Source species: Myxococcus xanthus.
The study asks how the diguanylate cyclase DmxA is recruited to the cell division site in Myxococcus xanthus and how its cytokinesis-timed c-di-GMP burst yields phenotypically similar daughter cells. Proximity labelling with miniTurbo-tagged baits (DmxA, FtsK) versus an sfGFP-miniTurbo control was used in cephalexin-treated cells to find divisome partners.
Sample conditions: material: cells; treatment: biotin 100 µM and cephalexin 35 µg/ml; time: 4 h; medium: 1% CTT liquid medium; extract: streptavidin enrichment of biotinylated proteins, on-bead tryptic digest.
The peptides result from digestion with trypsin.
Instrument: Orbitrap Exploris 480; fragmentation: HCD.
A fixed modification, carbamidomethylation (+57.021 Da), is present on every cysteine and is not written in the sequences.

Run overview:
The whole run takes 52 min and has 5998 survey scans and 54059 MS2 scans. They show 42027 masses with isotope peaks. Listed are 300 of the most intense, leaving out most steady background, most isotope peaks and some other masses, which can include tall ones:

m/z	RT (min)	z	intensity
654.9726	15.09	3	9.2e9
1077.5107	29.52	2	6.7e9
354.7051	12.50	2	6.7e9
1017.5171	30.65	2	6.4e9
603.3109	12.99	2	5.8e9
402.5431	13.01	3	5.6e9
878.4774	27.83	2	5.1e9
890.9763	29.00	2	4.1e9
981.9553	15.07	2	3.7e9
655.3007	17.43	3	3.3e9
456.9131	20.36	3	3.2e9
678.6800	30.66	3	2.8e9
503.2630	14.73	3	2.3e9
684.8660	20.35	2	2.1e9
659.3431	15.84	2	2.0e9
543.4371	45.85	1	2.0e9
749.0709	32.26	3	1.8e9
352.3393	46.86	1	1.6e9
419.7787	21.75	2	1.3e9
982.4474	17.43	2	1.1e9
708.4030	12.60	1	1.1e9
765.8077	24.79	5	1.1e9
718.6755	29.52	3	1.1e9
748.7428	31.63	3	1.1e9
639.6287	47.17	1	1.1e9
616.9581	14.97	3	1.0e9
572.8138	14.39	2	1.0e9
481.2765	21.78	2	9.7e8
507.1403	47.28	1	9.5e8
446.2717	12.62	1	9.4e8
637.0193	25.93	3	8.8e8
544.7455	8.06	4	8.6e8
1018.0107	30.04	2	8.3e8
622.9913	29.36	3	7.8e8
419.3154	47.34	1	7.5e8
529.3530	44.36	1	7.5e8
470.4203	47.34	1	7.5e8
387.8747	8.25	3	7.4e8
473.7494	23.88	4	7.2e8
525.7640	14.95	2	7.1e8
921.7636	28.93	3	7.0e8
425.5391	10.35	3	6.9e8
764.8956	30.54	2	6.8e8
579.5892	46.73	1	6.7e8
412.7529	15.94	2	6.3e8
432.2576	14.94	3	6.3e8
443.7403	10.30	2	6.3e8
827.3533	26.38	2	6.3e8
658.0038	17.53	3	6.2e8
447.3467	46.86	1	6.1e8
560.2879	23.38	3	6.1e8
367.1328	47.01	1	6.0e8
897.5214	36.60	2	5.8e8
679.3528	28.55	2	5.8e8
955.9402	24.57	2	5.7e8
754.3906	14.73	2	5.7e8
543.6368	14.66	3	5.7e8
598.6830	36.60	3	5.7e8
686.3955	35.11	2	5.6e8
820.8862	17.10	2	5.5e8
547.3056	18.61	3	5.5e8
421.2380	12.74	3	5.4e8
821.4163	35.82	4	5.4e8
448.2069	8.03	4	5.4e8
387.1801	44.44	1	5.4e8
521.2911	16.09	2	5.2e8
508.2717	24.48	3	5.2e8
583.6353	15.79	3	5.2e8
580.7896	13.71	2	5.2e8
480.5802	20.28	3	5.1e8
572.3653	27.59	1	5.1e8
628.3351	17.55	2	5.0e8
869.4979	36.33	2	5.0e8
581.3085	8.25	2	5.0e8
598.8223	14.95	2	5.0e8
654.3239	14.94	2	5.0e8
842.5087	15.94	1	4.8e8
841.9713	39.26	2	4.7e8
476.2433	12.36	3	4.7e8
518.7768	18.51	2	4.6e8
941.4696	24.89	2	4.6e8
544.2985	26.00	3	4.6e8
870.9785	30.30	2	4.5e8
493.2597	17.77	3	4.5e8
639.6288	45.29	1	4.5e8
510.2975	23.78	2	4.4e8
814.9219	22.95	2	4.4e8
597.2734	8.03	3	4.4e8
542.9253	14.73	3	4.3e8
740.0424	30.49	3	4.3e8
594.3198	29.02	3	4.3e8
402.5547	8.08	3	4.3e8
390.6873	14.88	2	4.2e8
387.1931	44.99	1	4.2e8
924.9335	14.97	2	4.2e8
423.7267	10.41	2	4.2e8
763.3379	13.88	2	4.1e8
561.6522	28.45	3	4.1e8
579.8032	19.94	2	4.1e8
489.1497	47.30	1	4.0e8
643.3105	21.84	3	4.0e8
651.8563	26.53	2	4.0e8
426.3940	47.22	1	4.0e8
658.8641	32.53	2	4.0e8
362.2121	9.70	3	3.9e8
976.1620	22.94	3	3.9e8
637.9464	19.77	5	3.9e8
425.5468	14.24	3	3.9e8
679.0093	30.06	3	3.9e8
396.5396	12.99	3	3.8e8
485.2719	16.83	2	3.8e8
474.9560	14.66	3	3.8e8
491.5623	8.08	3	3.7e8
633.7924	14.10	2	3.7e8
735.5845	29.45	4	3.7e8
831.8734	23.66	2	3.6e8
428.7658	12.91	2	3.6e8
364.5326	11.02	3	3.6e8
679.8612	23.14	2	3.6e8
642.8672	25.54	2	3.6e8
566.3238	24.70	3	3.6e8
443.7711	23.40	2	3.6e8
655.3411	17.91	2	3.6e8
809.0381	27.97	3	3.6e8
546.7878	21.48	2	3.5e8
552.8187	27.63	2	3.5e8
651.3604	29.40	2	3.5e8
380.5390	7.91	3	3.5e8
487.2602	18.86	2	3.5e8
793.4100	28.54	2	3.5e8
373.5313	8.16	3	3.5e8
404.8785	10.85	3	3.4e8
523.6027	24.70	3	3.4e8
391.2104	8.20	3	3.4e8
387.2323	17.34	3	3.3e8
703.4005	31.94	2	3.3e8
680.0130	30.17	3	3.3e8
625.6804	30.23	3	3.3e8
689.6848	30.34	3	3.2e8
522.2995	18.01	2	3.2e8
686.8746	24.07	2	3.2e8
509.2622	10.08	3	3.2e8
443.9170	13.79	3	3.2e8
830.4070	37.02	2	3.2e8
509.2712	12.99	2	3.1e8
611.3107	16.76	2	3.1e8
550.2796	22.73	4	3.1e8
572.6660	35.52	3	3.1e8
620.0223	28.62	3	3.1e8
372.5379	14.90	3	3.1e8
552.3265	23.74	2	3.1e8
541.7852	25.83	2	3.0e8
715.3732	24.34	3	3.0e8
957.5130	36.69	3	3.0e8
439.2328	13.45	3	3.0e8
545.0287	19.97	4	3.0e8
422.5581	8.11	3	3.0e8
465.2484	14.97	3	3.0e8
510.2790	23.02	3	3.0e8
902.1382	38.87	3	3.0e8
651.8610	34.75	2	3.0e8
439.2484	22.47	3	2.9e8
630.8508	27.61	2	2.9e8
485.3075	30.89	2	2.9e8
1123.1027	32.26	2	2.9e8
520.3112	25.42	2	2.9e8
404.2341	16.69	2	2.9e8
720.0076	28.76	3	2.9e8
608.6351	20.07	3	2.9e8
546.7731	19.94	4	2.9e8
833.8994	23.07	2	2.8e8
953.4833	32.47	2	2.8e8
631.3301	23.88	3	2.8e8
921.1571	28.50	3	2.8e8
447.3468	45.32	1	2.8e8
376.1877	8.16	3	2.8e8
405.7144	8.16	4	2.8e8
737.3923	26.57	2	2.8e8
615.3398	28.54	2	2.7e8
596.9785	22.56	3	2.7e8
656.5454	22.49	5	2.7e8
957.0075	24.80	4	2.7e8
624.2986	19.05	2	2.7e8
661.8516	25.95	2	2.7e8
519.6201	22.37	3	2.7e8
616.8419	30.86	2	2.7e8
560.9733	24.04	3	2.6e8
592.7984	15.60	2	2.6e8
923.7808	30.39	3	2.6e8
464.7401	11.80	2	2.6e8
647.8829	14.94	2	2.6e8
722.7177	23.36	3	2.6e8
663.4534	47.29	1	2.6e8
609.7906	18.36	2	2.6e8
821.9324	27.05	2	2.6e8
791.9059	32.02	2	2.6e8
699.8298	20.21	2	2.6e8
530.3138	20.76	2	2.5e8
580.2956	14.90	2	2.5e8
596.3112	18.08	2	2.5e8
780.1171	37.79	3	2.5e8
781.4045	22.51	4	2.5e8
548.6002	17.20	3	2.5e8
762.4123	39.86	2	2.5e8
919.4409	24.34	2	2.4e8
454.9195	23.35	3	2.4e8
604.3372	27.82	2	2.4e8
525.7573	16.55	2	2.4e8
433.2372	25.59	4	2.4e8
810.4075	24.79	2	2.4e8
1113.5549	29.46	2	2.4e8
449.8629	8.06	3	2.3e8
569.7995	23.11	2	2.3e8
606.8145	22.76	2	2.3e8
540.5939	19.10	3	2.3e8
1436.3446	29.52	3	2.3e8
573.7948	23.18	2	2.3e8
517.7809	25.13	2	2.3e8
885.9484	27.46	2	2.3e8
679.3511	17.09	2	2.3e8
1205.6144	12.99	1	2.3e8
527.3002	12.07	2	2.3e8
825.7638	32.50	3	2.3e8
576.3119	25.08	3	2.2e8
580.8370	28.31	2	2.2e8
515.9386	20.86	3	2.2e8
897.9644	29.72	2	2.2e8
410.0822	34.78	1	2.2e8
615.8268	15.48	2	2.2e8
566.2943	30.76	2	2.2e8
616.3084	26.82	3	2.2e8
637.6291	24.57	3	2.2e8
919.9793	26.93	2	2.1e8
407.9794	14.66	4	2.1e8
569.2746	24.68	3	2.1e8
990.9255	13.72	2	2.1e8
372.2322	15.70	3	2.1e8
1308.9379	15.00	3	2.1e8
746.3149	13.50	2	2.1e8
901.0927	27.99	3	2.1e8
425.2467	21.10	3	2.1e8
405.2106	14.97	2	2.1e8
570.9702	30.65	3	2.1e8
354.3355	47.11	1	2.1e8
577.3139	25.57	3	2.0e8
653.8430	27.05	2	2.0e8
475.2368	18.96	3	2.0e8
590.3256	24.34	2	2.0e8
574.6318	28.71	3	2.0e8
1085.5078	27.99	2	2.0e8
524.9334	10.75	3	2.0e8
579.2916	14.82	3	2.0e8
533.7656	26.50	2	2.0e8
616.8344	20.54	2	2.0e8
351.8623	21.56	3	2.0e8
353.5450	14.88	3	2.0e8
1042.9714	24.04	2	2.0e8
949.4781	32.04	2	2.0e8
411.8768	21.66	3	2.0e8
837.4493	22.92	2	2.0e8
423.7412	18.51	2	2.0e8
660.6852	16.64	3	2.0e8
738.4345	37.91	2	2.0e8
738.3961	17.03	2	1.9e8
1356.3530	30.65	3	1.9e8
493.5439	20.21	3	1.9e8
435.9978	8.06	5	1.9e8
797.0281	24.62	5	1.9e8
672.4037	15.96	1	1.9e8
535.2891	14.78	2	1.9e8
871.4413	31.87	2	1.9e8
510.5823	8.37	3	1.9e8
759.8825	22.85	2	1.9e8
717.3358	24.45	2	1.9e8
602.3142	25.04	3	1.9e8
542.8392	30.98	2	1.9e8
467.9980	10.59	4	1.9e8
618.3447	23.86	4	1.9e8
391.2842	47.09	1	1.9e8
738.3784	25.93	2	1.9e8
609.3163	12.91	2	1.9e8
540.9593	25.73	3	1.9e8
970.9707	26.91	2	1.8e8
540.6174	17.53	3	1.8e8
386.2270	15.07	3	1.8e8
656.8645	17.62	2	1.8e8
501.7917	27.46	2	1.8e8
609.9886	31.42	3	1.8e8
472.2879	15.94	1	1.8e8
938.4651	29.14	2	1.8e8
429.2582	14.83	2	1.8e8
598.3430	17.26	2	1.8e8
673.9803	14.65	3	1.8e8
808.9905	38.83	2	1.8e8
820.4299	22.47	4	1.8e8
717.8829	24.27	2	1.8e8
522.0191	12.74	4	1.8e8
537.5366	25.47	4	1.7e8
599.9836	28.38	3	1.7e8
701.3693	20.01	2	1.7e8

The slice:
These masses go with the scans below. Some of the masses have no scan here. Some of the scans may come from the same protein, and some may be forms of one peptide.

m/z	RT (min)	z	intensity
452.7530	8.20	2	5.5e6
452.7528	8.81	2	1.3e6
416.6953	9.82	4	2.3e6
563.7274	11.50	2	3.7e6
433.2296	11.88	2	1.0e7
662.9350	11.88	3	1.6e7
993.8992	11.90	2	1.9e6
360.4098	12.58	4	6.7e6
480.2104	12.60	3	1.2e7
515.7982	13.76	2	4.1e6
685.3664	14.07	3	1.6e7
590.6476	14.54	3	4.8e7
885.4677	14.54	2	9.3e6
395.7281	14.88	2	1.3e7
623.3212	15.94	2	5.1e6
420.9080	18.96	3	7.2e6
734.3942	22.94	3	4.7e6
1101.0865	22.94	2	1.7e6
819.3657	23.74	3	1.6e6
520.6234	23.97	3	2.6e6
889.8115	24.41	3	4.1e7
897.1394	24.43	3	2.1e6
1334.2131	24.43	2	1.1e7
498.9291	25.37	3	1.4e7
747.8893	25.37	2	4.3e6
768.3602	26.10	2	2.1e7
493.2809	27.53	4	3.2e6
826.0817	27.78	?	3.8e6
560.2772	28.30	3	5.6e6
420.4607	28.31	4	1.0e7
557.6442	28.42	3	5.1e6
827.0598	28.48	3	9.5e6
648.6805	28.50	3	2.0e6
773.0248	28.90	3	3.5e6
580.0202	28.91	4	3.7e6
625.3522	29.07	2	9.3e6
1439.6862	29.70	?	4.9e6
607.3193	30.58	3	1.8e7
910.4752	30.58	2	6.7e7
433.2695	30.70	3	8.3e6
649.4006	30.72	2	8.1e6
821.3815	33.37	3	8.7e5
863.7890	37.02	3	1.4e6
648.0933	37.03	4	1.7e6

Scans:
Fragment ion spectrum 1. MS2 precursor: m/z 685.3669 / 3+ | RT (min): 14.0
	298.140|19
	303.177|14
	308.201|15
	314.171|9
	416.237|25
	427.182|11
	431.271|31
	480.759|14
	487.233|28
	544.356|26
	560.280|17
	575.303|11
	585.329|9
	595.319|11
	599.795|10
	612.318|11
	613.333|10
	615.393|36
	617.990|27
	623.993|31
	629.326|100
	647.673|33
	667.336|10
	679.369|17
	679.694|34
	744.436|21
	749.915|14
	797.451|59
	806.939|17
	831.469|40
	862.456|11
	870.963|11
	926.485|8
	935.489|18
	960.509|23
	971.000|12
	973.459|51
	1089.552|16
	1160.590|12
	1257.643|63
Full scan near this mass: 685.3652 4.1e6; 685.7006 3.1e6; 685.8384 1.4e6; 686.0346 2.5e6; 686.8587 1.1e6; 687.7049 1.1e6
Labelled peaks: 303.177 (y2) | 431.271 (y3) | 544.356 (y4) | 615.393 (y5) | 308.201 (y5++) | 744.436 (y6) | 831.469 (y7) | 416.237 (y7++) | 960.509 (y8) | 480.759 (y8++) | 1089.552 (y9) | 1160.590 (y10) | 1257.643 (y11) | 629.326 (y11++) | 749.915 (y13++) | 806.939 (y14++) | 870.963 (y15++) | 935.489 (y16++) | 623.993 (y16+++) | 971.000 (y17++) | 647.673 (y17+++) | 314.171 (b3) | 797.451 (b7) | 612.318 (b11++) | 862.456 (y15-NH3++) | 926.485 (y16-H2O++) | 667.336 (b6-NH3) | 679.369 (prec-H2O+++) | 679.694 (prec-NH3+++) | 298.140 (int PAE) | 427.182 (int PAEE)
Matches:
- LAEQNKIPAEESEAIKQR [0.99]

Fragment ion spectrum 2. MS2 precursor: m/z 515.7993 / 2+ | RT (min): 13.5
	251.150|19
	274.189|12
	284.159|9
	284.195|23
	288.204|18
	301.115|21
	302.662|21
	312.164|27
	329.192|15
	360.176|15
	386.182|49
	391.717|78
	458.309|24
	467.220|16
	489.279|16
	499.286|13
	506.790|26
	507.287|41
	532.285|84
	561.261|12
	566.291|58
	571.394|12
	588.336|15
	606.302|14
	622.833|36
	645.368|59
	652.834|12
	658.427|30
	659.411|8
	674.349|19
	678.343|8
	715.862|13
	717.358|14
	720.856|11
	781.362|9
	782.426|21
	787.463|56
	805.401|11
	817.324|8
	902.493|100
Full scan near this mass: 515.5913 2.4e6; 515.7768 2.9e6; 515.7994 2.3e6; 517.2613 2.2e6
Labelled peaks: 274.189 (y2) | 458.309 (y4) | 571.394 (y5) | 658.427 (y6) | 787.463 (y7) | 902.493 (y8) | 506.790 (prec-H2O++) | 507.287 (prec-NH3++) | 284.195 (int AIV)
Matches:
- KDESIAIVR [0.99]

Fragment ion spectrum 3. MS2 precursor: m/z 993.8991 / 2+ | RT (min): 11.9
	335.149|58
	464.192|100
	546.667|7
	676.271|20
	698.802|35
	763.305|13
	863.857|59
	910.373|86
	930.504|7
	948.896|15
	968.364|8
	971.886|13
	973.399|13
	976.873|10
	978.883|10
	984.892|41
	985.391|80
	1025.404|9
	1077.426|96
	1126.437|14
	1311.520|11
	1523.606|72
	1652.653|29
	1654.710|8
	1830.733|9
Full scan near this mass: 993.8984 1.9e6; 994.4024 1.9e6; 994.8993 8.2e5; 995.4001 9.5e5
Labelled peaks: 335.149 (y2) | 464.192 (y3) | 676.271 (y5) | 763.305 (y6) | 910.373 (y7) | 1025.404 (y8) | 1126.437 (y9) | 698.802 (y11++) | 863.857 (y14++) | 1077.426 (b9) | 1311.520 (b11) | 1523.606 (b13) | 1652.653 (b14) | 984.892 (prec-H2O++) | 985.391 (prec-NH3++)
Matches:
- MESNENRTDFSPDECR [0.99]

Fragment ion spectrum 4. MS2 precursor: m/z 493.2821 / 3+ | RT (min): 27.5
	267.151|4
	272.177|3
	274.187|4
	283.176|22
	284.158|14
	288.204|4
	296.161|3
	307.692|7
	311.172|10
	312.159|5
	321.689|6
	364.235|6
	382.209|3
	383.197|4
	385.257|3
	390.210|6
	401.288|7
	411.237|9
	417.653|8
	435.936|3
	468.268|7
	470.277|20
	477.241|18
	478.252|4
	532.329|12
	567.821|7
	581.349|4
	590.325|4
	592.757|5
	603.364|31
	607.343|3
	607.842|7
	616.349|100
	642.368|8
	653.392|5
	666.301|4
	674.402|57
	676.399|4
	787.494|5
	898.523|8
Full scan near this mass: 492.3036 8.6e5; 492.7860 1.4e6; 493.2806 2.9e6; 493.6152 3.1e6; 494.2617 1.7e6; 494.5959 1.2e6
Labelled peaks: 390.210 (y4) | 477.241 (y5) | 590.325 (y6) | 567.821 (y10++) | 616.349 (y11++) | 411.237 (y11+++) | 607.343 (y11-H2O++) | 642.368 (int PLRQF)
Matches:
- FVPLRQFISGTGR [0.85]

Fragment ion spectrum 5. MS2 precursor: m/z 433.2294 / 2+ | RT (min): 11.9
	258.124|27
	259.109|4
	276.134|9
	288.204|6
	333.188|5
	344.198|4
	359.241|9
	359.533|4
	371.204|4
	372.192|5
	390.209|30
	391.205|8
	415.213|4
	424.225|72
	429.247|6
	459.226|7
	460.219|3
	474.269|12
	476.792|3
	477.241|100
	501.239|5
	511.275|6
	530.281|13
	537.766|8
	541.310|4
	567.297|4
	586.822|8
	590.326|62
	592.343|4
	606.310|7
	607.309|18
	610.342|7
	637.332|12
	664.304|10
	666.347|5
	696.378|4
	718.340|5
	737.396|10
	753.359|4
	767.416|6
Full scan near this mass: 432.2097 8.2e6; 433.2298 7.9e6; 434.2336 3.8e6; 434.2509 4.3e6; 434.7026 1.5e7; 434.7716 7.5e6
Relative to scan 4, the neutral mass is about 612.38 Da lighter. Shared peaks include that scan's y4, y5 and y6.
Labelled peaks: 333.188 (y3) | 390.209 (y4) | 477.241 (y5) | 590.326 (y6) | 737.396 (y7) | 276.134 (b2) | 460.219 (y5-NH3) | 258.124 (b2-H2O) | 259.109 (b2-NH3) | 371.204 (b3-H2O) | 372.192 (b3-NH3) | 459.226 (b4-NH3) | 424.225 (prec-H2O++)
Matches:
- QFISGTGR [0.99]

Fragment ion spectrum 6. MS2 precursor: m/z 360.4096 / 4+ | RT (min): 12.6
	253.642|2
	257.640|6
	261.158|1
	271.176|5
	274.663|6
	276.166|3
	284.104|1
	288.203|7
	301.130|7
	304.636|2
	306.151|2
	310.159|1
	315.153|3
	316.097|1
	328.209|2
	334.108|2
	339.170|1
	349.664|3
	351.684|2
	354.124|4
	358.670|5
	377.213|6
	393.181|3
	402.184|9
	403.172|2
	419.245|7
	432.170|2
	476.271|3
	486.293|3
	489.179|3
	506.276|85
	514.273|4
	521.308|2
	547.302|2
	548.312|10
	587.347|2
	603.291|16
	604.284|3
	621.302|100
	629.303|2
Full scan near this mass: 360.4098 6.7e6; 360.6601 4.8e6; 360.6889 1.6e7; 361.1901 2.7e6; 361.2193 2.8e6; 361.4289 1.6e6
Labelled peaks: 276.166 (y2) | 377.213 (y3) | 514.273 (y4) | 257.640 (y4++) | 629.303 (y5) | 315.153 (y5++) | 358.670 (y6++) | 402.184 (y7++) | 301.130 (b2) | 432.170 (b3) | 306.151 (y5-H2O++) | 349.664 (y6-H2O++) | 393.181 (y7-H2O++)
Matches:
- YHMGFSSDHTTR [0.99]

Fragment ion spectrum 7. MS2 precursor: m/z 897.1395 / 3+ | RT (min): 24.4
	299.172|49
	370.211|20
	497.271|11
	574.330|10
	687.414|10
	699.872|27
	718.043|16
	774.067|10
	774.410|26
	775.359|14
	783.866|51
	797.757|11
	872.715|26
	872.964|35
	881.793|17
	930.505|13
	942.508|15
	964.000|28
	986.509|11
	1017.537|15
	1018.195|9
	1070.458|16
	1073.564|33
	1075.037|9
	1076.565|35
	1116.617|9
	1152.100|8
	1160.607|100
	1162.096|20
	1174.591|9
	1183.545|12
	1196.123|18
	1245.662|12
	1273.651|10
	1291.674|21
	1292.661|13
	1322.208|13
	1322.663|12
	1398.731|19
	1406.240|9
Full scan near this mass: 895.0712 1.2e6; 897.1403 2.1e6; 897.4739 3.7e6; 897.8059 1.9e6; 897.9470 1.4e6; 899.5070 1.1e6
Labelled peaks: -
Matches: none found

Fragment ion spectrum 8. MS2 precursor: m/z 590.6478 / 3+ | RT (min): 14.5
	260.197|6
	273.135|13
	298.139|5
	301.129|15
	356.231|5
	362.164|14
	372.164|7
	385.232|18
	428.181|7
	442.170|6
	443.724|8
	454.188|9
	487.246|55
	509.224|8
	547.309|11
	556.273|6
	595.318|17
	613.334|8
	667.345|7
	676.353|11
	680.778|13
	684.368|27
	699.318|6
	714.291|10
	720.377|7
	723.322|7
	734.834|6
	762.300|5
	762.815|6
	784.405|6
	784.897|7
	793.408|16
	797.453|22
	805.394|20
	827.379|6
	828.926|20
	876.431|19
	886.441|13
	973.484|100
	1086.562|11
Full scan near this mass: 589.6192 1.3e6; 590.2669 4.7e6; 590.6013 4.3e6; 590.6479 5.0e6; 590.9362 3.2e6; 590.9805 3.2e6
Compared with scan 1, this peptide measures about 284.16 Da lighter. The peaks in common include that scan's b7. Shifted by that mass: scan 1's y4 to 260.197 (y2 here), y7 to 547.309 (y5 here), y8 to 676.353 (y6 here), y9 to 805.394 (y7 here), y10 to 876.431 (y8 here).
Labelled peaks: 260.197 (y2) | 547.309 (y5) | 676.353 (y6) | 805.394 (y7) | 876.431 (y8) | 973.484 (y9) | 487.246 (y9++) | 1086.562 (y10) | 793.408 (y14++) | 828.926 (y15++) | 556.273 (b5) | 684.368 (b6) | 797.453 (b7) | 720.377 (y13-NH3++) | 784.405 (y14-H2O++) | 784.897 (y14-NH3++) | 667.345 (b6-NH3) | 298.139 (int PAE) | 356.231 (int NKI)
Matches:
- LAEQNKIPAEESEAIK [0.99]

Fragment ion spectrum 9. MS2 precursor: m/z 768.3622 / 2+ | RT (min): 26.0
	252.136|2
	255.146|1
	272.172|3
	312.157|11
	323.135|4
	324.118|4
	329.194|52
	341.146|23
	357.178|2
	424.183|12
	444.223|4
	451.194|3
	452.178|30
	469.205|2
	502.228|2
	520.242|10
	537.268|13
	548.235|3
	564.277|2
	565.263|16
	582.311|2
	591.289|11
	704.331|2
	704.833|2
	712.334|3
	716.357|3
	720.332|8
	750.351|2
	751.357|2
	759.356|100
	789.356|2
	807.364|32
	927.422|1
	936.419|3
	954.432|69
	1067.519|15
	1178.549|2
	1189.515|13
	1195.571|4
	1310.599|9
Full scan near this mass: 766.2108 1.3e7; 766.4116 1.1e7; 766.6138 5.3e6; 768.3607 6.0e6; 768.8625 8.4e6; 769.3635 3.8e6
Labelled peaks: 272.172 (y2) | 329.194 (y3) | 444.223 (y4) | 591.289 (y5) | 720.332 (y6) | 807.364 (y7) | 954.432 (y8) | 1067.519 (y9) | 1195.571 (y10) | 1310.599 (y11) | 704.331 (y12++) | 341.146 (b3) | 469.205 (b4) | 255.146 (y2-NH3) | 789.356 (y7-H2O) | 936.419 (y8-H2O) | 1178.549 (y10-NH3) | 323.135 (b3-H2O) | 324.118 (b3-NH3) | 451.194 (b4-H2O) | 452.178 (b4-NH3) | 564.277 (b5-H2O) | 565.263 (b5-NH3) | 712.334 (b6-NH3) | 927.422 (b8-H2O) | 1189.515 (b10-H2O) | 759.356 (prec-H2O++) | 357.178 (int DQI) | 704.833 (y12++ isotope)
Matches:
- QPDQIFSEFDGPR [0.99]

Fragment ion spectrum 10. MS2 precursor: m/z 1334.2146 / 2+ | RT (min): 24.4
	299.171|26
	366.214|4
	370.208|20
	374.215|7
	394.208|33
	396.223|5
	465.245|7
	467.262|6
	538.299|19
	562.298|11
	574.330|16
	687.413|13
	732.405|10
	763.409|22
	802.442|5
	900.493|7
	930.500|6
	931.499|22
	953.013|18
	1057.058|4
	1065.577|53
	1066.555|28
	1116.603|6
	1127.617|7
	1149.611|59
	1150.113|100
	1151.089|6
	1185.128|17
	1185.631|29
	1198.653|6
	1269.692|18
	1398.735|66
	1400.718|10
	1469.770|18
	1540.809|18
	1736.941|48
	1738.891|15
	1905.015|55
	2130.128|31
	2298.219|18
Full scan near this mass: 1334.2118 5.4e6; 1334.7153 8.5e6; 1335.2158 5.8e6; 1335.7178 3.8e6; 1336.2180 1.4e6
Labelled peaks: 374.215 (y3) | 574.330 (y5) | 687.413 (y6) | 802.442 (y7) | 930.500 (y8) | 1116.603 (y10) | 1398.735 (y13) | 1469.770 (y14) | 1540.809 (y15) | 1736.941 (y17) | 1905.015 (y19) | 953.013 (y19++) | 2130.128 (y21) | 1065.577 (y21++) | 2298.219 (y23) | 1149.611 (y23++) | 1185.128 (y24++) | 299.171 (b3) | 370.208 (b4) | 467.262 (b5) | 538.299 (b6) | 763.409 (b8) | 931.499 (b10) | 1127.617 (b12) | 1198.653 (b13) | 1269.692 (b14) | 1057.058 (y21-NH3++) | 394.208 (int PAPQ) | 396.223 (int QVAP) | 562.298 (int PAPQPA) | 1150.113 (y23++ isotope) | 1185.631 (y24++ isotope)
Matches:
- AQVAPAPQPAPVAAPGQSVQDISLQAR [0.99]

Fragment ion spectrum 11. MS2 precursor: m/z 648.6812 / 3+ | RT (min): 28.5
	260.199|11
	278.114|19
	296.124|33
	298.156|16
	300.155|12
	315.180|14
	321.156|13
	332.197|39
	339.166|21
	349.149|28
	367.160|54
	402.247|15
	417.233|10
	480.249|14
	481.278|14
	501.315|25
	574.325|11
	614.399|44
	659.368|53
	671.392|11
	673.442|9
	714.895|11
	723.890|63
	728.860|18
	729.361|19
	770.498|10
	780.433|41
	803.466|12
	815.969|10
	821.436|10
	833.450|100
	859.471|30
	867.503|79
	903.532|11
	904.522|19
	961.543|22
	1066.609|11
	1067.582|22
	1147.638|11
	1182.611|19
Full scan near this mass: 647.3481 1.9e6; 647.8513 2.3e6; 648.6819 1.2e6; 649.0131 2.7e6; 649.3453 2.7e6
Labelled peaks: 260.199 (y2) | 833.450 (y8) | 417.233 (y8++) | 961.543 (y9) | 481.278 (y9++) | 1147.638 (y10) | 574.325 (y10++) | 659.368 (y12++) | 723.890 (y13++) | 780.433 (y14++) | 859.471 (y16++) | 714.895 (y13-H2O++) | 296.124 (b3-H2O) | 367.160 (b4-H2O) | 480.249 (b5-H2O) | 300.155 (int LEG) | 315.180 (int WK) | 349.149 (int YQG)
Matches:
- EPSALEGLWKPYQGGALK [0.90]

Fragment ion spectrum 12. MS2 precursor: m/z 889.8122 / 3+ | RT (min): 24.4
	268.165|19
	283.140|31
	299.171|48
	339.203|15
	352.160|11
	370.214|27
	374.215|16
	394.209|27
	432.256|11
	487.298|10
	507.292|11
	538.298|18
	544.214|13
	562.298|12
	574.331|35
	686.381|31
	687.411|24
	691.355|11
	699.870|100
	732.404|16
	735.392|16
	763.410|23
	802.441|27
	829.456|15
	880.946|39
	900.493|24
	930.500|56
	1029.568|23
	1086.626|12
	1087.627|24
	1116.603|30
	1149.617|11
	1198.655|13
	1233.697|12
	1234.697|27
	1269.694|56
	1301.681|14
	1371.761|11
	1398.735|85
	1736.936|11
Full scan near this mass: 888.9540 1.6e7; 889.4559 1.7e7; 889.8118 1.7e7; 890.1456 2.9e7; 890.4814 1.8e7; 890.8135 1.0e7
The same neutral mass as scan 10, at another charge and at about the same time. The peaks in common include that scan's y5, y6, y7, y8, y10, y13, y17 and y23++.
Labelled peaks: 374.215 (y3) | 487.298 (y4) | 574.331 (y5) | 687.411 (y6) | 802.441 (y7) | 930.500 (y8) | 1029.568 (y9) | 1116.603 (y10) | 1301.681 (y12) | 1398.735 (y13) | 699.870 (y13++) | 735.392 (y14++) | 1736.936 (y17) | 1149.617 (y23++) | 299.171 (b3) | 538.298 (b6) | 763.410 (b8) | 1198.655 (b13) | 1269.694 (b14) | 691.355 (y13-NH3++) | 268.165 (int VAP) | 283.140 (int PGQ) | 339.203 (int VAPA) | 394.209 (int PAPQ) | 507.292 (int PAPVAA) | 562.298 (int PAPQPA)
Matches:
- AQVAPAPQPAPVAAPGQSVQDISLQAR [0.99]
Apparently also in the isolation window: NYEHFNTQVLVASVR, 2+, precursor 888.96. Ions: 432.256 (y4) | 544.214 (b4) | 1086.626 (y10) | 1233.697 (y11)

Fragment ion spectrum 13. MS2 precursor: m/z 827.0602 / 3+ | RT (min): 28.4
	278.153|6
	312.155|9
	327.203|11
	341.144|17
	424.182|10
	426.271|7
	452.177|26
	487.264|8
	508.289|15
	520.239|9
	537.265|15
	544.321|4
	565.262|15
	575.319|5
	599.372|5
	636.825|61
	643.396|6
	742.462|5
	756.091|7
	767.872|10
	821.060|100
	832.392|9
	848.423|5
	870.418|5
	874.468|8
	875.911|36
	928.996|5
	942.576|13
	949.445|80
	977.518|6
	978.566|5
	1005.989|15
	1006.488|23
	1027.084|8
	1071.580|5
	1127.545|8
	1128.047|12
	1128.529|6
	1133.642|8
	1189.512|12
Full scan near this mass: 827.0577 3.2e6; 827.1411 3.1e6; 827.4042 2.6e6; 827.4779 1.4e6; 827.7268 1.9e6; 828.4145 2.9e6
Labelled peaks: 508.289 (y4) | 312.155 (y5++) | 848.423 (y7) | 636.825 (y11++) | 767.872 (y13++) | 832.392 (y14++) | 875.911 (y15++) | 949.445 (y16++) | 1005.989 (y17++) | 1127.545 (y19++) | 341.144 (b3) | 452.177 (b4-NH3) | 565.262 (b5-NH3) | 1189.512 (b10-H2O) | 821.060 (prec-H2O+++) | 520.239 (int QDYL) | 1006.488 (y17++ isotope) | 1128.047 (y19++ isotope)
Matches:
- QPDQIFSEFDGPRNPQDYLGR [0.99]

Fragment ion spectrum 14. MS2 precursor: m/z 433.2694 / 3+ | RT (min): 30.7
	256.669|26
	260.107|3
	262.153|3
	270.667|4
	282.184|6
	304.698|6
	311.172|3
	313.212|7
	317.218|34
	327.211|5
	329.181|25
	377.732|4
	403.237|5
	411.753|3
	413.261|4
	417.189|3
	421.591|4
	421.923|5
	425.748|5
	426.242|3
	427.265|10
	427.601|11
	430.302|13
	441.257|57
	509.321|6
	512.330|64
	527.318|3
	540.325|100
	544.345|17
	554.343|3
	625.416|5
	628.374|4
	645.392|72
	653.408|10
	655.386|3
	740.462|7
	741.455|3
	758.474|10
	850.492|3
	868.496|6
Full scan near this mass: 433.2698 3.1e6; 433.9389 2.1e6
Labelled peaks: 317.218 (y3) | 430.302 (y4) | 544.345 (y5) | 645.392 (y6) | 758.474 (y7) | 327.211 (b3) | 441.257 (b4) | 540.325 (b5) | 270.667 (b5++) | 653.408 (b6) | 377.732 (b7++) | 868.496 (b8) | 527.318 (y5-NH3) | 740.462 (y7-H2O) | 741.455 (y7-NH3) | 262.153 (b5-NH3++) | 850.492 (b8-H2O) | 425.748 (b8-H2O++) | 426.242 (b8-NH3++) | 413.261 (a4) | 512.330 (a5) | 625.416 (a6) | 427.265 (prec-H2O+++) | 311.172 (int LTN-H2O) | 329.181 (int LTN) | 427.601 (prec-H2O+++ isotope)
Matches:
- GRLNVLTNILGK [0.99]

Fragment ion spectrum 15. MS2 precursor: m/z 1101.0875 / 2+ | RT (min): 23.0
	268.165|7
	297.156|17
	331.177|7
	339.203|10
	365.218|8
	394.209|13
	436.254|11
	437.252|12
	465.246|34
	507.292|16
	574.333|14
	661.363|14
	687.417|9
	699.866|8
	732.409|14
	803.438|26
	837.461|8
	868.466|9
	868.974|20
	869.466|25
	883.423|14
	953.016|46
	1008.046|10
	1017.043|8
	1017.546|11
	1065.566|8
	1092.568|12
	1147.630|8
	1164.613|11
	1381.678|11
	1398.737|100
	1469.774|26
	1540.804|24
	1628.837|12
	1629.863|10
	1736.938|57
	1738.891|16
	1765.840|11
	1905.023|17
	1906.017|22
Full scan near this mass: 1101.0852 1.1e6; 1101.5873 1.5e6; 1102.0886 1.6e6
Compared with scan 10, the neutral mass is about 466.25 Da lighter. Recurring here: scan 10's y6, y13, y14, y15, y17, y19, y19++ and y21++. Moved by the same mass: that scan's b8 to 297.156 (b3 here), b10 to 465.246 (b5 here), b12 to 661.363 (b7 here), b13 to 732.409 (b8 here), b14 to 803.438 (b9 here).
Labelled peaks: 574.333 (y5) | 687.417 (y6) | 1398.737 (y13) | 699.866 (y13++) | 1469.774 (y14) | 1540.804 (y15) | 1736.938 (y17) | 868.974 (y17++) | 1905.023 (y19) | 953.016 (y19++) | 1017.043 (y20++) | 1065.566 (y21++) | 297.156 (b3) | 394.209 (b4) | 465.246 (b5) | 661.363 (b7) | 732.409 (b8) | 803.438 (b9) | 1008.046 (y20-H2O++) | 437.252 (a5) | 1092.568 (prec-NH3++) | 268.165 (int APV) | 339.203 (int APVA) | 365.218 (int PAPV) | 436.254 (int PAPVA) | 507.292 (int PAPVAA) | 1017.546 (y20++ isotope) | 1906.017 (y19 isotope)
Matches:
- APQPAPVAAPGQSVQDISLQAR [0.90]

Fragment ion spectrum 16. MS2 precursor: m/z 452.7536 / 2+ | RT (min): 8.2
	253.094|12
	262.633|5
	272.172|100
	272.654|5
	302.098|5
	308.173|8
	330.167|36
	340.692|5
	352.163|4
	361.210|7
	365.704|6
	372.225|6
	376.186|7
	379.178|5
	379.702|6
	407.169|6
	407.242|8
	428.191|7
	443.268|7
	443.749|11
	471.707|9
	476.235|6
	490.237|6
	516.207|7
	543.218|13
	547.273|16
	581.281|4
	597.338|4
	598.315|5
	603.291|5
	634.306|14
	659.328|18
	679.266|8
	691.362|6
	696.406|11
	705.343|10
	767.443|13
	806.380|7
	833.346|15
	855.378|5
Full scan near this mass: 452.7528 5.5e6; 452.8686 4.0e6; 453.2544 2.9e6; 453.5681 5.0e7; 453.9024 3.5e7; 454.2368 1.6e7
Labelled peaks: 361.210 (y3) | 597.338 (y5) | 696.406 (y6) | 767.443 (y7) | 308.173 (b3) | 407.242 (b4) | 272.654 (b5++) | 659.328 (b6) | 330.167 (b6++) | 379.702 (b7++) | 443.749 (prec-H2O++) | 352.163 (int VHD)
Matches:
- HAVVHDVK [0.99]
Apparently also in the isolation window: DDERYPGHDPR, 3+, precursor 452.87. Ions: 272.172 (y2) | 516.207 (b4) | 581.281 (y5) | 679.266 (b5) | 833.346 (b7)

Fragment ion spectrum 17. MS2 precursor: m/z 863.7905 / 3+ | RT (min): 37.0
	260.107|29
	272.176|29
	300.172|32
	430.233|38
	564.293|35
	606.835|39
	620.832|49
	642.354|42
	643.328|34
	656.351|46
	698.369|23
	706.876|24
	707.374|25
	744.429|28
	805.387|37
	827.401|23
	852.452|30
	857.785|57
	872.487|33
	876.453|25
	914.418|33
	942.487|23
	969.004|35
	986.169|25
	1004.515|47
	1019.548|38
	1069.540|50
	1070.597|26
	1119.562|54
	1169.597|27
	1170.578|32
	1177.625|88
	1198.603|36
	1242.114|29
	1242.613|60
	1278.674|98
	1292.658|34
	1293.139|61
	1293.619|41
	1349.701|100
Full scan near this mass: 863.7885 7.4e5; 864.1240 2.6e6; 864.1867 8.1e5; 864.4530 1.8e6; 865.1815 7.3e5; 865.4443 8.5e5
Labelled peaks: 744.429 (y6) | 872.487 (y7) | 1019.548 (y8) | 1177.625 (y10) | 1278.674 (y11) | 1349.701 (y12) | 564.293 (b10++) | 620.832 (b11++) | 656.351 (b12++) | 706.876 (b13++) | 698.369 (b13-NH3++) | 857.785 (prec-H2O+++) | 707.374 (b13++ isotope)
Matches:
- RPEATSKVEELATGTFQEVILDR [0.90]

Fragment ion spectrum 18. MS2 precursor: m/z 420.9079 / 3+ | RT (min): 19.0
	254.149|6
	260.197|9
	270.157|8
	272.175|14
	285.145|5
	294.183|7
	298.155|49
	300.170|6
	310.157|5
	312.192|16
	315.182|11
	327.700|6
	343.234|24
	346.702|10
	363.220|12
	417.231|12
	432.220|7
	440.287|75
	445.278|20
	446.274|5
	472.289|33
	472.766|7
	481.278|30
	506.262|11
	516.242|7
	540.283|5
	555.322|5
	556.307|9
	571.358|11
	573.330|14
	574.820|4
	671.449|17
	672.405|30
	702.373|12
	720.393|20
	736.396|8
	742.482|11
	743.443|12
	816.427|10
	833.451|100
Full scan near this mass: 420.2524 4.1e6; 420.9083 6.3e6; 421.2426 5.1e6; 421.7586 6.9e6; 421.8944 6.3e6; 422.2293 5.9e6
Against scan 11, the neutral mass is about 683.32 Da lighter. Shared peaks include that scan's y2, y8, y8++ and y9++.
Labelled peaks: 260.197 (y2) | 445.278 (y5) | 573.330 (y6) | 736.396 (y7) | 833.451 (y8) | 417.231 (y8++) | 481.278 (y9++) | 300.170 (b2) | 816.427 (b6) | 556.307 (y6-NH3) | 472.766 (y9-NH3++) | 272.175 (a2)
Matches:
- LWKPYQGGALK [0.99]

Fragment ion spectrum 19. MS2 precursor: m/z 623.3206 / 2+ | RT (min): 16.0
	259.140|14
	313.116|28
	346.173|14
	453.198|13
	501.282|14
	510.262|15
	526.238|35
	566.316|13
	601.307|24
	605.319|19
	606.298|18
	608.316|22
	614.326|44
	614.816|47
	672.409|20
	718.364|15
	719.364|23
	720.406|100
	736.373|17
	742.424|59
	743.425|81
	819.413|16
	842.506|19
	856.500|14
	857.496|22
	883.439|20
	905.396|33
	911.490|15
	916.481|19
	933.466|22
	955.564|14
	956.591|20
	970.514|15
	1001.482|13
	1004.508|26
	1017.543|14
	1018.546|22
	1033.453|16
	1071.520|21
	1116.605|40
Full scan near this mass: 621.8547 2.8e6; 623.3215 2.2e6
Labelled peaks: 510.262 (y4) | 720.406 (y6) | 313.116 (b4) | 526.238 (b6) | 736.373 (b8) | 883.439 (b9) | 1071.520 (b11) | 259.140 (y2-NH3) | 346.173 (y3-NH3) | 718.364 (b8-H2O) | 614.816 (prec-NH3++)
Matches:
- SN(-nh3)GAGRPIFSTR [0.30]

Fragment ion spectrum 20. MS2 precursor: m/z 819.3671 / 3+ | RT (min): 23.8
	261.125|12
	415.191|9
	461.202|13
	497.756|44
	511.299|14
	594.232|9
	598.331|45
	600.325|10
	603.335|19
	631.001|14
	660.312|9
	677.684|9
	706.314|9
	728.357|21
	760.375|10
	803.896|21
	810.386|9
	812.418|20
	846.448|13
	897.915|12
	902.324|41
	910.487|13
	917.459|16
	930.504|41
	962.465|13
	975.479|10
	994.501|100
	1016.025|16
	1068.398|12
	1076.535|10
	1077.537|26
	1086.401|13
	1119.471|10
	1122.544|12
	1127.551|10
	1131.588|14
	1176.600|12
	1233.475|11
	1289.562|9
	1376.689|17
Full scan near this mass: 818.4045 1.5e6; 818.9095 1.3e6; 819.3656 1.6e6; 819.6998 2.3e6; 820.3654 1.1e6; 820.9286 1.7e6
Labelled peaks: 994.501 (y8) | 497.756 (y8++) | 1122.544 (y9) | 902.324 (b8) | 1086.401 (b10) | 1233.475 (b11) | 930.504 (y8-CH4SO) | 1068.398 (b10-H2O) | 461.202 (int EPSF)
Matches:
- YGHNEGDEPSFTQPAM(ox)YDIIR [0.90]

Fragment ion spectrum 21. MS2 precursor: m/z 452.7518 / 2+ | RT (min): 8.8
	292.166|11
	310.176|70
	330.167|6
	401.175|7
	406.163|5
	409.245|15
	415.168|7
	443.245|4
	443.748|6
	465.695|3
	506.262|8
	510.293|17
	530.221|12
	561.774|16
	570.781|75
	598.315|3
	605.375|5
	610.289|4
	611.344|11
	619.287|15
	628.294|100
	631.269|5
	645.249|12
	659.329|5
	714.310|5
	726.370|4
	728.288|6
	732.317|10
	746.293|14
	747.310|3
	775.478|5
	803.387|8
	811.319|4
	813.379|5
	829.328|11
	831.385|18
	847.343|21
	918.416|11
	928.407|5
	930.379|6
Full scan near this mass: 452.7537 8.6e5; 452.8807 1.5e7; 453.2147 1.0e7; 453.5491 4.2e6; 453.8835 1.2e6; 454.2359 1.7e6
Labelled peaks: 659.329 (b6) | 330.167 (b6++) | 443.748 (prec-H2O++)
Matches:
- HAVVHDVK [0.60]
Apparently also in the isolation window: TDEREDTTVYK, 3+, precursor 452.88. Ions: 310.176 (y2) | 409.245 (y3) | 510.293 (y4) | 611.344 (y5) | 631.269 (b5) | 726.370 (y6) | 746.293 (b6) | 847.343 (b7)

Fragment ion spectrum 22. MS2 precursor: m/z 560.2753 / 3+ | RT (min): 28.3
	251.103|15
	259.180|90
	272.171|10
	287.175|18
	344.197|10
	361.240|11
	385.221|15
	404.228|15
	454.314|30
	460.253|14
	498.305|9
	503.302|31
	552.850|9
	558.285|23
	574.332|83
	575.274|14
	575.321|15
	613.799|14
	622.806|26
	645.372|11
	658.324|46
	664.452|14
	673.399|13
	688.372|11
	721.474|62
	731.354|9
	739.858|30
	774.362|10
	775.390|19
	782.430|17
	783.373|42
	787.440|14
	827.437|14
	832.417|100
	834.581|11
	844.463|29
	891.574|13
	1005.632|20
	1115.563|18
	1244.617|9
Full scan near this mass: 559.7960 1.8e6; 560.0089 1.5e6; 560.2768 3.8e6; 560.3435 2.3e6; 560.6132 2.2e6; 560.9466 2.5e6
Labelled peaks: 385.221 (y3) | 498.305 (y4) | 645.372 (y5) | 782.430 (y6) | 1115.563 (y9) | 558.285 (y9++) | 1244.617 (y10) | 622.806 (y10++) | 658.324 (y11++) | 739.858 (y12++) | 783.373 (y13++) | 613.799 (y10-H2O++) | 774.362 (y13-H2O++)
Matches:
- LSYAEGFEHFLHTK [0.90]
Apparently also in the isolation window: RLLAPLGLGNVAVQTR, 3+, precursor 560.01. Ions: 404.228 (y3) | 454.314 (b4) | 574.332 (y5) | 664.452 (b6) | 673.399 (y6) | 721.474 (b7) | 787.440 (y7) | 844.463 (y8) | 891.574 (b9)

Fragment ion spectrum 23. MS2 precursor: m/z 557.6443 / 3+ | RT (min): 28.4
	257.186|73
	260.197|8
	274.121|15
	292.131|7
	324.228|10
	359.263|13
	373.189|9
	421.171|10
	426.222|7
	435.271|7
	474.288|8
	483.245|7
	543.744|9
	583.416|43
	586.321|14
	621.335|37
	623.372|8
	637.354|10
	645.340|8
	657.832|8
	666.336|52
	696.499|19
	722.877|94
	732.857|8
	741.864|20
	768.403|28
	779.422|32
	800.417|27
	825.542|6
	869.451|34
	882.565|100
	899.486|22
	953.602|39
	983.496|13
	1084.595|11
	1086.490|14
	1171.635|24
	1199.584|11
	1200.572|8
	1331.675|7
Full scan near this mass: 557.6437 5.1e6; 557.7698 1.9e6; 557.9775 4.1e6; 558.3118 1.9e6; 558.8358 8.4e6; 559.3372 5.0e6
Labelled peaks: 359.263 (y3) | 474.288 (y4) | 637.354 (y5) | 800.417 (y6) | 899.486 (y7) | 1084.595 (y9) | 1171.635 (y10) | 586.321 (y10++) | 1331.675 (y11) | 666.336 (y11++) | 722.877 (y12++) | 779.422 (y13++)
Matches:
- LLLCSGKVYYDLVK [0.99]
Apparently also in the isolation window: MNTFGELFR, 2+, precursor 557.77. Ions: 435.271 (y3) | 621.335 (y5) | 768.403 (y6) | 869.451 (y7) | 983.496 (y8)

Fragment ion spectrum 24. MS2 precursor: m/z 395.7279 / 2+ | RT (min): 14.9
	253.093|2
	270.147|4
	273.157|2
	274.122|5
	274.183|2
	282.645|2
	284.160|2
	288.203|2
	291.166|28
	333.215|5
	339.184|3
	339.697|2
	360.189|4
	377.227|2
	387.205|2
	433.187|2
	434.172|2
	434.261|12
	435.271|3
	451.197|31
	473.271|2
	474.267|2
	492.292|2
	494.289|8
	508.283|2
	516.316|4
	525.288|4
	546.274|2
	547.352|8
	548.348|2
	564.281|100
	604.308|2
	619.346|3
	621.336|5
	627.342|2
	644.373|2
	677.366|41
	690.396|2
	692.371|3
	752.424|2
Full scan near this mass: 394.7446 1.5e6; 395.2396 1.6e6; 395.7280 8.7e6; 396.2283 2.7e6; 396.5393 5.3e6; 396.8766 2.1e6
Against scan 23, this peptide measures about 880.47 Da lighter. Shifted by that mass, divided by the ion's charge: scan 23's y10 to 291.166 (y3 here), y11 to 451.197 (y4 here), y12++ to 282.645 (y5++ here), y13++ to 339.184 (y6++ here).
Labelled peaks: 291.166 (y3) | 451.197 (y4) | 564.281 (y5) | 282.645 (y5++) | 677.366 (y6) | 339.184 (y6++) | 273.157 (y3-H2O) | 433.187 (y4-H2O) | 434.172 (y4-NH3) | 546.274 (y5-H2O) | 274.122 (int LC) | 387.205 (int LLC)
Matches:
- LLLCSGK [0.98]

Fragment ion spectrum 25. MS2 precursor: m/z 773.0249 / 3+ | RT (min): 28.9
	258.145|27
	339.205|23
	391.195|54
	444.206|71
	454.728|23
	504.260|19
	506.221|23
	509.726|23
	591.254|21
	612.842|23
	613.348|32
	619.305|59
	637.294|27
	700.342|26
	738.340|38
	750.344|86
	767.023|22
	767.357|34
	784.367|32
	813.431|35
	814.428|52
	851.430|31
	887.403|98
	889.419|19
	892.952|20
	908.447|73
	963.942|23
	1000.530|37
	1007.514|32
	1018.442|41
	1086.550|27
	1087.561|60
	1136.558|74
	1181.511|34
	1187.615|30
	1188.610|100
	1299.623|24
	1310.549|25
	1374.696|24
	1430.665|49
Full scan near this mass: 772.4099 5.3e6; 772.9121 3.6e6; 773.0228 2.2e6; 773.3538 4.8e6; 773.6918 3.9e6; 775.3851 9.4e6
Labelled peaks: 391.195 (y3) | 506.221 (y4) | 619.305 (y5) | 750.344 (y6) | 887.403 (y7) | 444.206 (y7++) | 1018.442 (y8) | 509.726 (y8++) | 1181.511 (y9) | 591.254 (y9++) | 1310.549 (y10) | 637.294 (b5) | 738.340 (b6) | 851.430 (b7) | 908.447 (b8) | 454.728 (b8++) | 1007.514 (b9) | 504.260 (b9++) | 1136.558 (b10) | 1299.623 (b11) | 1430.665 (b12) | 784.367 (b13++) | 963.942 (b16++) | 767.023 (prec-H2O+++) | 767.357 (prec-NH3+++)
Matches:
- RTYTDTIGVEYMHMLDSER [0.99]

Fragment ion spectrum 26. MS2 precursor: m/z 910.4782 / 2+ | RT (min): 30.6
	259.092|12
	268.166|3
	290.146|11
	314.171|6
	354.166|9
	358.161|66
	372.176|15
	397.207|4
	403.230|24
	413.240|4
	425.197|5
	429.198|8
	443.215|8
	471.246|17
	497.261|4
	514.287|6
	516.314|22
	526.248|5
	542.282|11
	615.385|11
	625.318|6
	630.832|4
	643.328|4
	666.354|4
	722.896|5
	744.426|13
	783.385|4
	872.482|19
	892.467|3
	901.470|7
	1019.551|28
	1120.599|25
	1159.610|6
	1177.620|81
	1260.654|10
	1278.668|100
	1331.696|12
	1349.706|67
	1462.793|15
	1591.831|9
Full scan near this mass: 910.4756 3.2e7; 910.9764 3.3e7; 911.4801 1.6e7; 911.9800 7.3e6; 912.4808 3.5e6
Relative to scan 17, the neutral mass is about 769.41 Da lighter. Shared peaks include scan 17's y6, y7, y8, y10, y11 and y12.
Labelled peaks: 290.146 (y2) | 403.230 (y3) | 516.314 (y4) | 615.385 (y5) | 744.426 (y6) | 872.482 (y7) | 1019.551 (y8) | 1120.599 (y9) | 1177.620 (y10) | 1278.668 (y11) | 1349.706 (y12) | 1462.793 (y13) | 1591.831 (y14) | 358.161 (b3) | 471.246 (b4) | 542.282 (b5) | 643.328 (b6) | 1159.610 (y10-H2O) | 1260.654 (y11-H2O) | 630.832 (y11-H2O++) | 1331.696 (y12-H2O) | 666.354 (y12-H2O++) | 722.896 (y13-H2O++) | 625.318 (b6-H2O) | 783.385 (b8-H2O) | 514.287 (a5) | 901.470 (prec-H2O++) | 259.092 (int EE) | 314.171 (int ELA) | 354.166 (int EEL-H2O) | 372.176 (int EEL) | 443.215 (int EELA)
Matches:
- VEELATGTFQEVILDR [0.99]

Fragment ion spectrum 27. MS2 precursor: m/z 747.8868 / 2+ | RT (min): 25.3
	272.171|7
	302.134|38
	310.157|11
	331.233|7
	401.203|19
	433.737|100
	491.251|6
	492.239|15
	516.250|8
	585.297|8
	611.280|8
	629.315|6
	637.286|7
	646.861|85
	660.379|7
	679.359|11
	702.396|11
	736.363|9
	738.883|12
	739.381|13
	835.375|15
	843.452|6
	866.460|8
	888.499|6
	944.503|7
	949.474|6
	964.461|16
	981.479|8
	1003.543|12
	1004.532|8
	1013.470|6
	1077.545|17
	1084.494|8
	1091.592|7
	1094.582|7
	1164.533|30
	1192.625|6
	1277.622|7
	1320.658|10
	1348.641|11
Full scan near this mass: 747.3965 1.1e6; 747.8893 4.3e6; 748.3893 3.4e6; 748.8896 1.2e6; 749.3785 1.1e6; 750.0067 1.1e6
Labelled peaks: 866.460 (y6) | 433.737 (y6++) | 491.251 (y7++) | 1094.582 (y8) | 646.861 (y10++) | 302.134 (b3) | 401.203 (b4) | 629.315 (b6) | 1320.658 (b11) | 637.286 (y4-NH3) | 736.363 (y5-NH3) | 964.461 (y7-NH3) | 1077.545 (y8-NH3) | 738.883 (prec-H2O++) | 739.381 (prec-NH3++)
Matches:
- SDVVIDLVCYRR [0.99]

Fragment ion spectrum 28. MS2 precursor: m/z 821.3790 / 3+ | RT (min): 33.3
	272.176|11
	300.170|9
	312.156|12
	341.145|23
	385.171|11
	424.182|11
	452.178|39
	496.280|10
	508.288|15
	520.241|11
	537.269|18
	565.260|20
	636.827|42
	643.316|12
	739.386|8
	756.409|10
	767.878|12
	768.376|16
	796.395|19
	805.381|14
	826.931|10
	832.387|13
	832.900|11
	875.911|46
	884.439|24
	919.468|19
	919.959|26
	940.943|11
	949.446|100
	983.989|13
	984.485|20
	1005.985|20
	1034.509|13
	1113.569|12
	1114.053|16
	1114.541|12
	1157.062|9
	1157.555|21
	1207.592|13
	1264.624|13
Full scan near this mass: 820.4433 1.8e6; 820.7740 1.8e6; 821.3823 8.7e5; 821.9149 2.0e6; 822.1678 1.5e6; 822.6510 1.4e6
Against scan 13, this peptide measures about 17.04 Da lighter. The peaks in common include that scan's y4, y5++, y11++, y13++, y14++, y15++, y16++ and y17++.
Labelled peaks: 508.288 (y4) | 312.156 (y5++) | 636.827 (y11++) | 767.878 (y13++) | 832.387 (y14++) | 875.911 (y15++) | 949.446 (y16++) | 1005.985 (y17++) | 452.178 (b4) | 565.260 (b5) | 940.943 (y16-NH3++) | 424.182 (a4) | 537.269 (a5) | 341.145 (int PDQ) | 520.241 (int QDYL) | 768.376 (y13++ isotope)
Matches:
- (pyro)-QPDQIFSEFDGPRNPQDYLGR [0.90]

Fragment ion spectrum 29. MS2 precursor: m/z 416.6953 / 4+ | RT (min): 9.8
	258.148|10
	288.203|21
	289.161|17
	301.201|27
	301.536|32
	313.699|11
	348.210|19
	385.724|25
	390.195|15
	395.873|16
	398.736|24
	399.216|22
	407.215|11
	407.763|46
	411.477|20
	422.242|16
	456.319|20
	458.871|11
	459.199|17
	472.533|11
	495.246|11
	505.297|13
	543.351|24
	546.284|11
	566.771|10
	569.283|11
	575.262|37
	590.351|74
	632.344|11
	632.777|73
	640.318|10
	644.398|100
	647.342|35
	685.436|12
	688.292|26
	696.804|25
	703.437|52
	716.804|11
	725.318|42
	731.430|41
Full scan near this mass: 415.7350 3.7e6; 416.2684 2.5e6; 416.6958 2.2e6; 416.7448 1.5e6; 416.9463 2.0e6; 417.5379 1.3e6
Labelled peaks: 399.216 (y3) | 546.284 (y4) | 495.246 (y8++) | 575.262 (y9++) | 632.777 (y10++) | 696.804 (y11++) | 725.318 (y12++) | 688.292 (y11-NH3++) | 716.804 (y12-NH3++)
Matches:
- ITGQDCERGTFSHR [0.99]

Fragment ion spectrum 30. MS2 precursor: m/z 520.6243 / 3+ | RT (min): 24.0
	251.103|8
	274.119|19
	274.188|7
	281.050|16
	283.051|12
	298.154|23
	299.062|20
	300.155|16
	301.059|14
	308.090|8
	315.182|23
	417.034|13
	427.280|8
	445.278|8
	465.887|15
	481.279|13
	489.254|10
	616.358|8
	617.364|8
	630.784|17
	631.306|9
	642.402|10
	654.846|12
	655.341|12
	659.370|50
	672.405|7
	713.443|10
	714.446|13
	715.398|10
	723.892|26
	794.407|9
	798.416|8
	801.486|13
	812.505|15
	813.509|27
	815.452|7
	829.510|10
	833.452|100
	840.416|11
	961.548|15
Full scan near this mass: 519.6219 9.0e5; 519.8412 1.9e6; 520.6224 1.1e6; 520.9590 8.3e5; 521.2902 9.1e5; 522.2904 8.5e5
Compared with scan 18, this peptide measures about 299.15 Da heavier. Recurring here: scan 18's y5, y8 and y9++.
Labelled peaks: 445.278 (y5) | 833.452 (y8) | 961.548 (y9) | 481.279 (y9++) | 659.370 (y12++) | 723.892 (y13++) | 300.155 (b3)
Matches:
- LEGLWKPYQGGALK [0.90]

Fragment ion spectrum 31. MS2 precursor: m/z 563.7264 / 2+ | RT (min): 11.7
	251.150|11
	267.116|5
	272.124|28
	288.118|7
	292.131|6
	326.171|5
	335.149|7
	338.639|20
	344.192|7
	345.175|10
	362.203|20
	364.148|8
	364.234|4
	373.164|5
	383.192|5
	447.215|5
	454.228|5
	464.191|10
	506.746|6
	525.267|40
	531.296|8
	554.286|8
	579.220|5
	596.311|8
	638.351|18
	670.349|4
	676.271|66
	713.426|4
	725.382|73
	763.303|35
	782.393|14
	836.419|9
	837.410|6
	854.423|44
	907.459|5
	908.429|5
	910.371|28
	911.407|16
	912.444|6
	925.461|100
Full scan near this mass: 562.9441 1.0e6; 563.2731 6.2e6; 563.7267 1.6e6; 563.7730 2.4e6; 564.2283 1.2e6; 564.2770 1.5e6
Against scan 3, the neutral mass is about 860.35 Da lighter. Shared peaks include scan 3's y2, y3, y5, y6 and y7.
Labelled peaks: 335.149 (y2) | 464.191 (y3) | 579.220 (y4) | 676.271 (y5) | 338.639 (y5++) | 763.303 (y6) | 910.371 (y7) | 364.148 (b3)
Matches:
- TDFSPDECR [0.99]
Apparently also in the isolation window: AEAESLYQSK, 2+, precursor 563.27. Ions: 272.124 (b3) | 362.203 (y3) | 525.267 (y4) | 638.351 (y5) | 725.382 (y6) | 854.423 (y7) | 925.461 (y8)

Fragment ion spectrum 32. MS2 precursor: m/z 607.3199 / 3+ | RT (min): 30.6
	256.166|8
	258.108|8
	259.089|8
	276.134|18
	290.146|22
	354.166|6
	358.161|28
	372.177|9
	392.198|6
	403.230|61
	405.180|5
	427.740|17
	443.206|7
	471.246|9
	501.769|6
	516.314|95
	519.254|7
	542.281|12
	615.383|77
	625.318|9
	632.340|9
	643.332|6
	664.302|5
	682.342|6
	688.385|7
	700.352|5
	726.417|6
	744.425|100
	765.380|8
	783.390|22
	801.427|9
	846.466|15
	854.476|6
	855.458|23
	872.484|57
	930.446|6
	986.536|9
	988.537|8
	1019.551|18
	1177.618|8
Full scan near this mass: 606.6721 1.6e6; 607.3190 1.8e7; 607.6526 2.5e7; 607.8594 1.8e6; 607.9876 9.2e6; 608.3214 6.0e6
The same neutral mass as scan 26, at another charge and at about the same time. Recurring here: that scan's y2, y3, y4, y5, y6, y7, y8 and y10.
Labelled peaks: 290.146 (y2) | 403.230 (y3) | 516.314 (y4) | 615.383 (y5) | 744.425 (y6) | 872.484 (y7) | 1019.551 (y8) | 1177.618 (y10) | 358.161 (b3) | 471.246 (b4) | 542.281 (b5) | 643.332 (b6) | 700.352 (b7) | 726.417 (y6-H2O) | 854.476 (y7-H2O) | 855.458 (y7-NH3) | 427.740 (y7-H2O++) | 501.769 (y8-NH3++) | 625.318 (b6-H2O) | 682.342 (b7-H2O) | 783.390 (b8-H2O) | 258.108 (int QE) | 276.134 (int FQ) | 354.166 (int EEL-H2O) | 372.177 (int EEL) | 405.180 (int FQE)
Matches:
- VEELATGTFQEVILDR [0.99]

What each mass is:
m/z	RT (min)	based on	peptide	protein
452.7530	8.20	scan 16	HAVVHDVK	sucA
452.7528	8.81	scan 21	HAVVHDVK (uncertain)	sucA, if the peptide is right
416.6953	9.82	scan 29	ITGQDCERGTFSHR	sucA
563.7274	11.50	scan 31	TDFSPDECR	sucA
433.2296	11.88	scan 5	QFISGTGR	sucA
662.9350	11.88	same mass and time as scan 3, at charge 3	MESNENRTDFSPDECR	sucA
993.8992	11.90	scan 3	MESNENRTDFSPDECR	sucA
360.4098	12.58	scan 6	YHMGFSSDHTTR	sucA
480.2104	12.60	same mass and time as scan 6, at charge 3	YHMGFSSDHTTR	sucA
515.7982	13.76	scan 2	KDESIAIVR	sucA
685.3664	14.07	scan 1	LAEQNKIPAEESEAIKQR	sucA
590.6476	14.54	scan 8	LAEQNKIPAEESEAIK	sucA
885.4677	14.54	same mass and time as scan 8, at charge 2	LAEQNKIPAEESEAIK	sucA
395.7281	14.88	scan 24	LLLCSGK	sucA
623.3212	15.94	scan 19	SN(-nh3)GAGRPIFSTR (only a guess)	sucA, if the peptide is right
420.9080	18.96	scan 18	LWKPYQGGALK	sucA
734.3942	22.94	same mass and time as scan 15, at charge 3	APQPAPVAAPGQSVQDISLQAR	sucA
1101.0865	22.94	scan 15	APQPAPVAAPGQSVQDISLQAR	sucA
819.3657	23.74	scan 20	YGHNEGDEPSFTQPAM(ox)YDIIR	sucA
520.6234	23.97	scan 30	LEGLWKPYQGGALK	sucA
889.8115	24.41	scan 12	AQVAPAPQPAPVAAPGQSVQDISLQAR	sucA
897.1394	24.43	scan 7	unknown	-
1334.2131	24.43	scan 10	AQVAPAPQPAPVAAPGQSVQDISLQAR	sucA
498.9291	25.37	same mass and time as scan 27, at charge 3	SDVVIDLVCYRR	sucA
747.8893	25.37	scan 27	SDVVIDLVCYRR	sucA
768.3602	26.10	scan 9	QPDQIFSEFDGPR	sucA
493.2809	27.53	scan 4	FVPLRQFISGTGR	sucA
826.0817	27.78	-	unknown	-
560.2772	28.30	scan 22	LSYAEGFEHFLHTK	sucA
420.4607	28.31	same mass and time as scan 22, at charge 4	LSYAEGFEHFLHTK	sucA
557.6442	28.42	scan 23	LLLCSGKVYYDLVK	sucA
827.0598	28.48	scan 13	QPDQIFSEFDGPRNPQDYLGR	sucA
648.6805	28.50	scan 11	EPSALEGLWKPYQGGALK	sucA
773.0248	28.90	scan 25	RTYTDTIGVEYMHMLDSER	sucA
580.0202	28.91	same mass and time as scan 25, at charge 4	RTYTDTIGVEYMHMLDSER	sucA
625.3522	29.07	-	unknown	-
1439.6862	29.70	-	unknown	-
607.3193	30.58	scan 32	VEELATGTFQEVILDR	sucA
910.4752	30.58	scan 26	VEELATGTFQEVILDR	sucA
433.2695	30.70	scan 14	GRLNVLTNILGK	sucA
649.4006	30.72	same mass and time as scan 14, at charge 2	GRLNVLTNILGK	sucA
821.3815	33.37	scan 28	(pyro)-QPDQIFSEFDGPRNPQDYLGR	sucA
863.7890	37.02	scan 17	RPEATSKVEELATGTFQEVILDR	sucA
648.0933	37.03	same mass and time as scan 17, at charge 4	RPEATSKVEELATGTFQEVILDR	sucA

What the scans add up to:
- Scans 1, 2, 3, 4, 5, 6, 8, 9, 10, 11, 12, 13, 14, 15, 16, 17, 18, 20, 22, 23, 24, 25, 26, 27, 28, 29, 30, 31 and 32: 26 peptides of oxoglutarate dehydrogenase (succinyl-transferring) (sucA, Q1CZK3). These scans cover residues 75-101, 174-192, 200-215, 221-234, 276-308, 313-324, 462-494, 507-524, 544-561, 634-655, 660-672, 807-829, 838-851 and 857-865 of its 963 residues. Scans 19 and 21 may belong here too.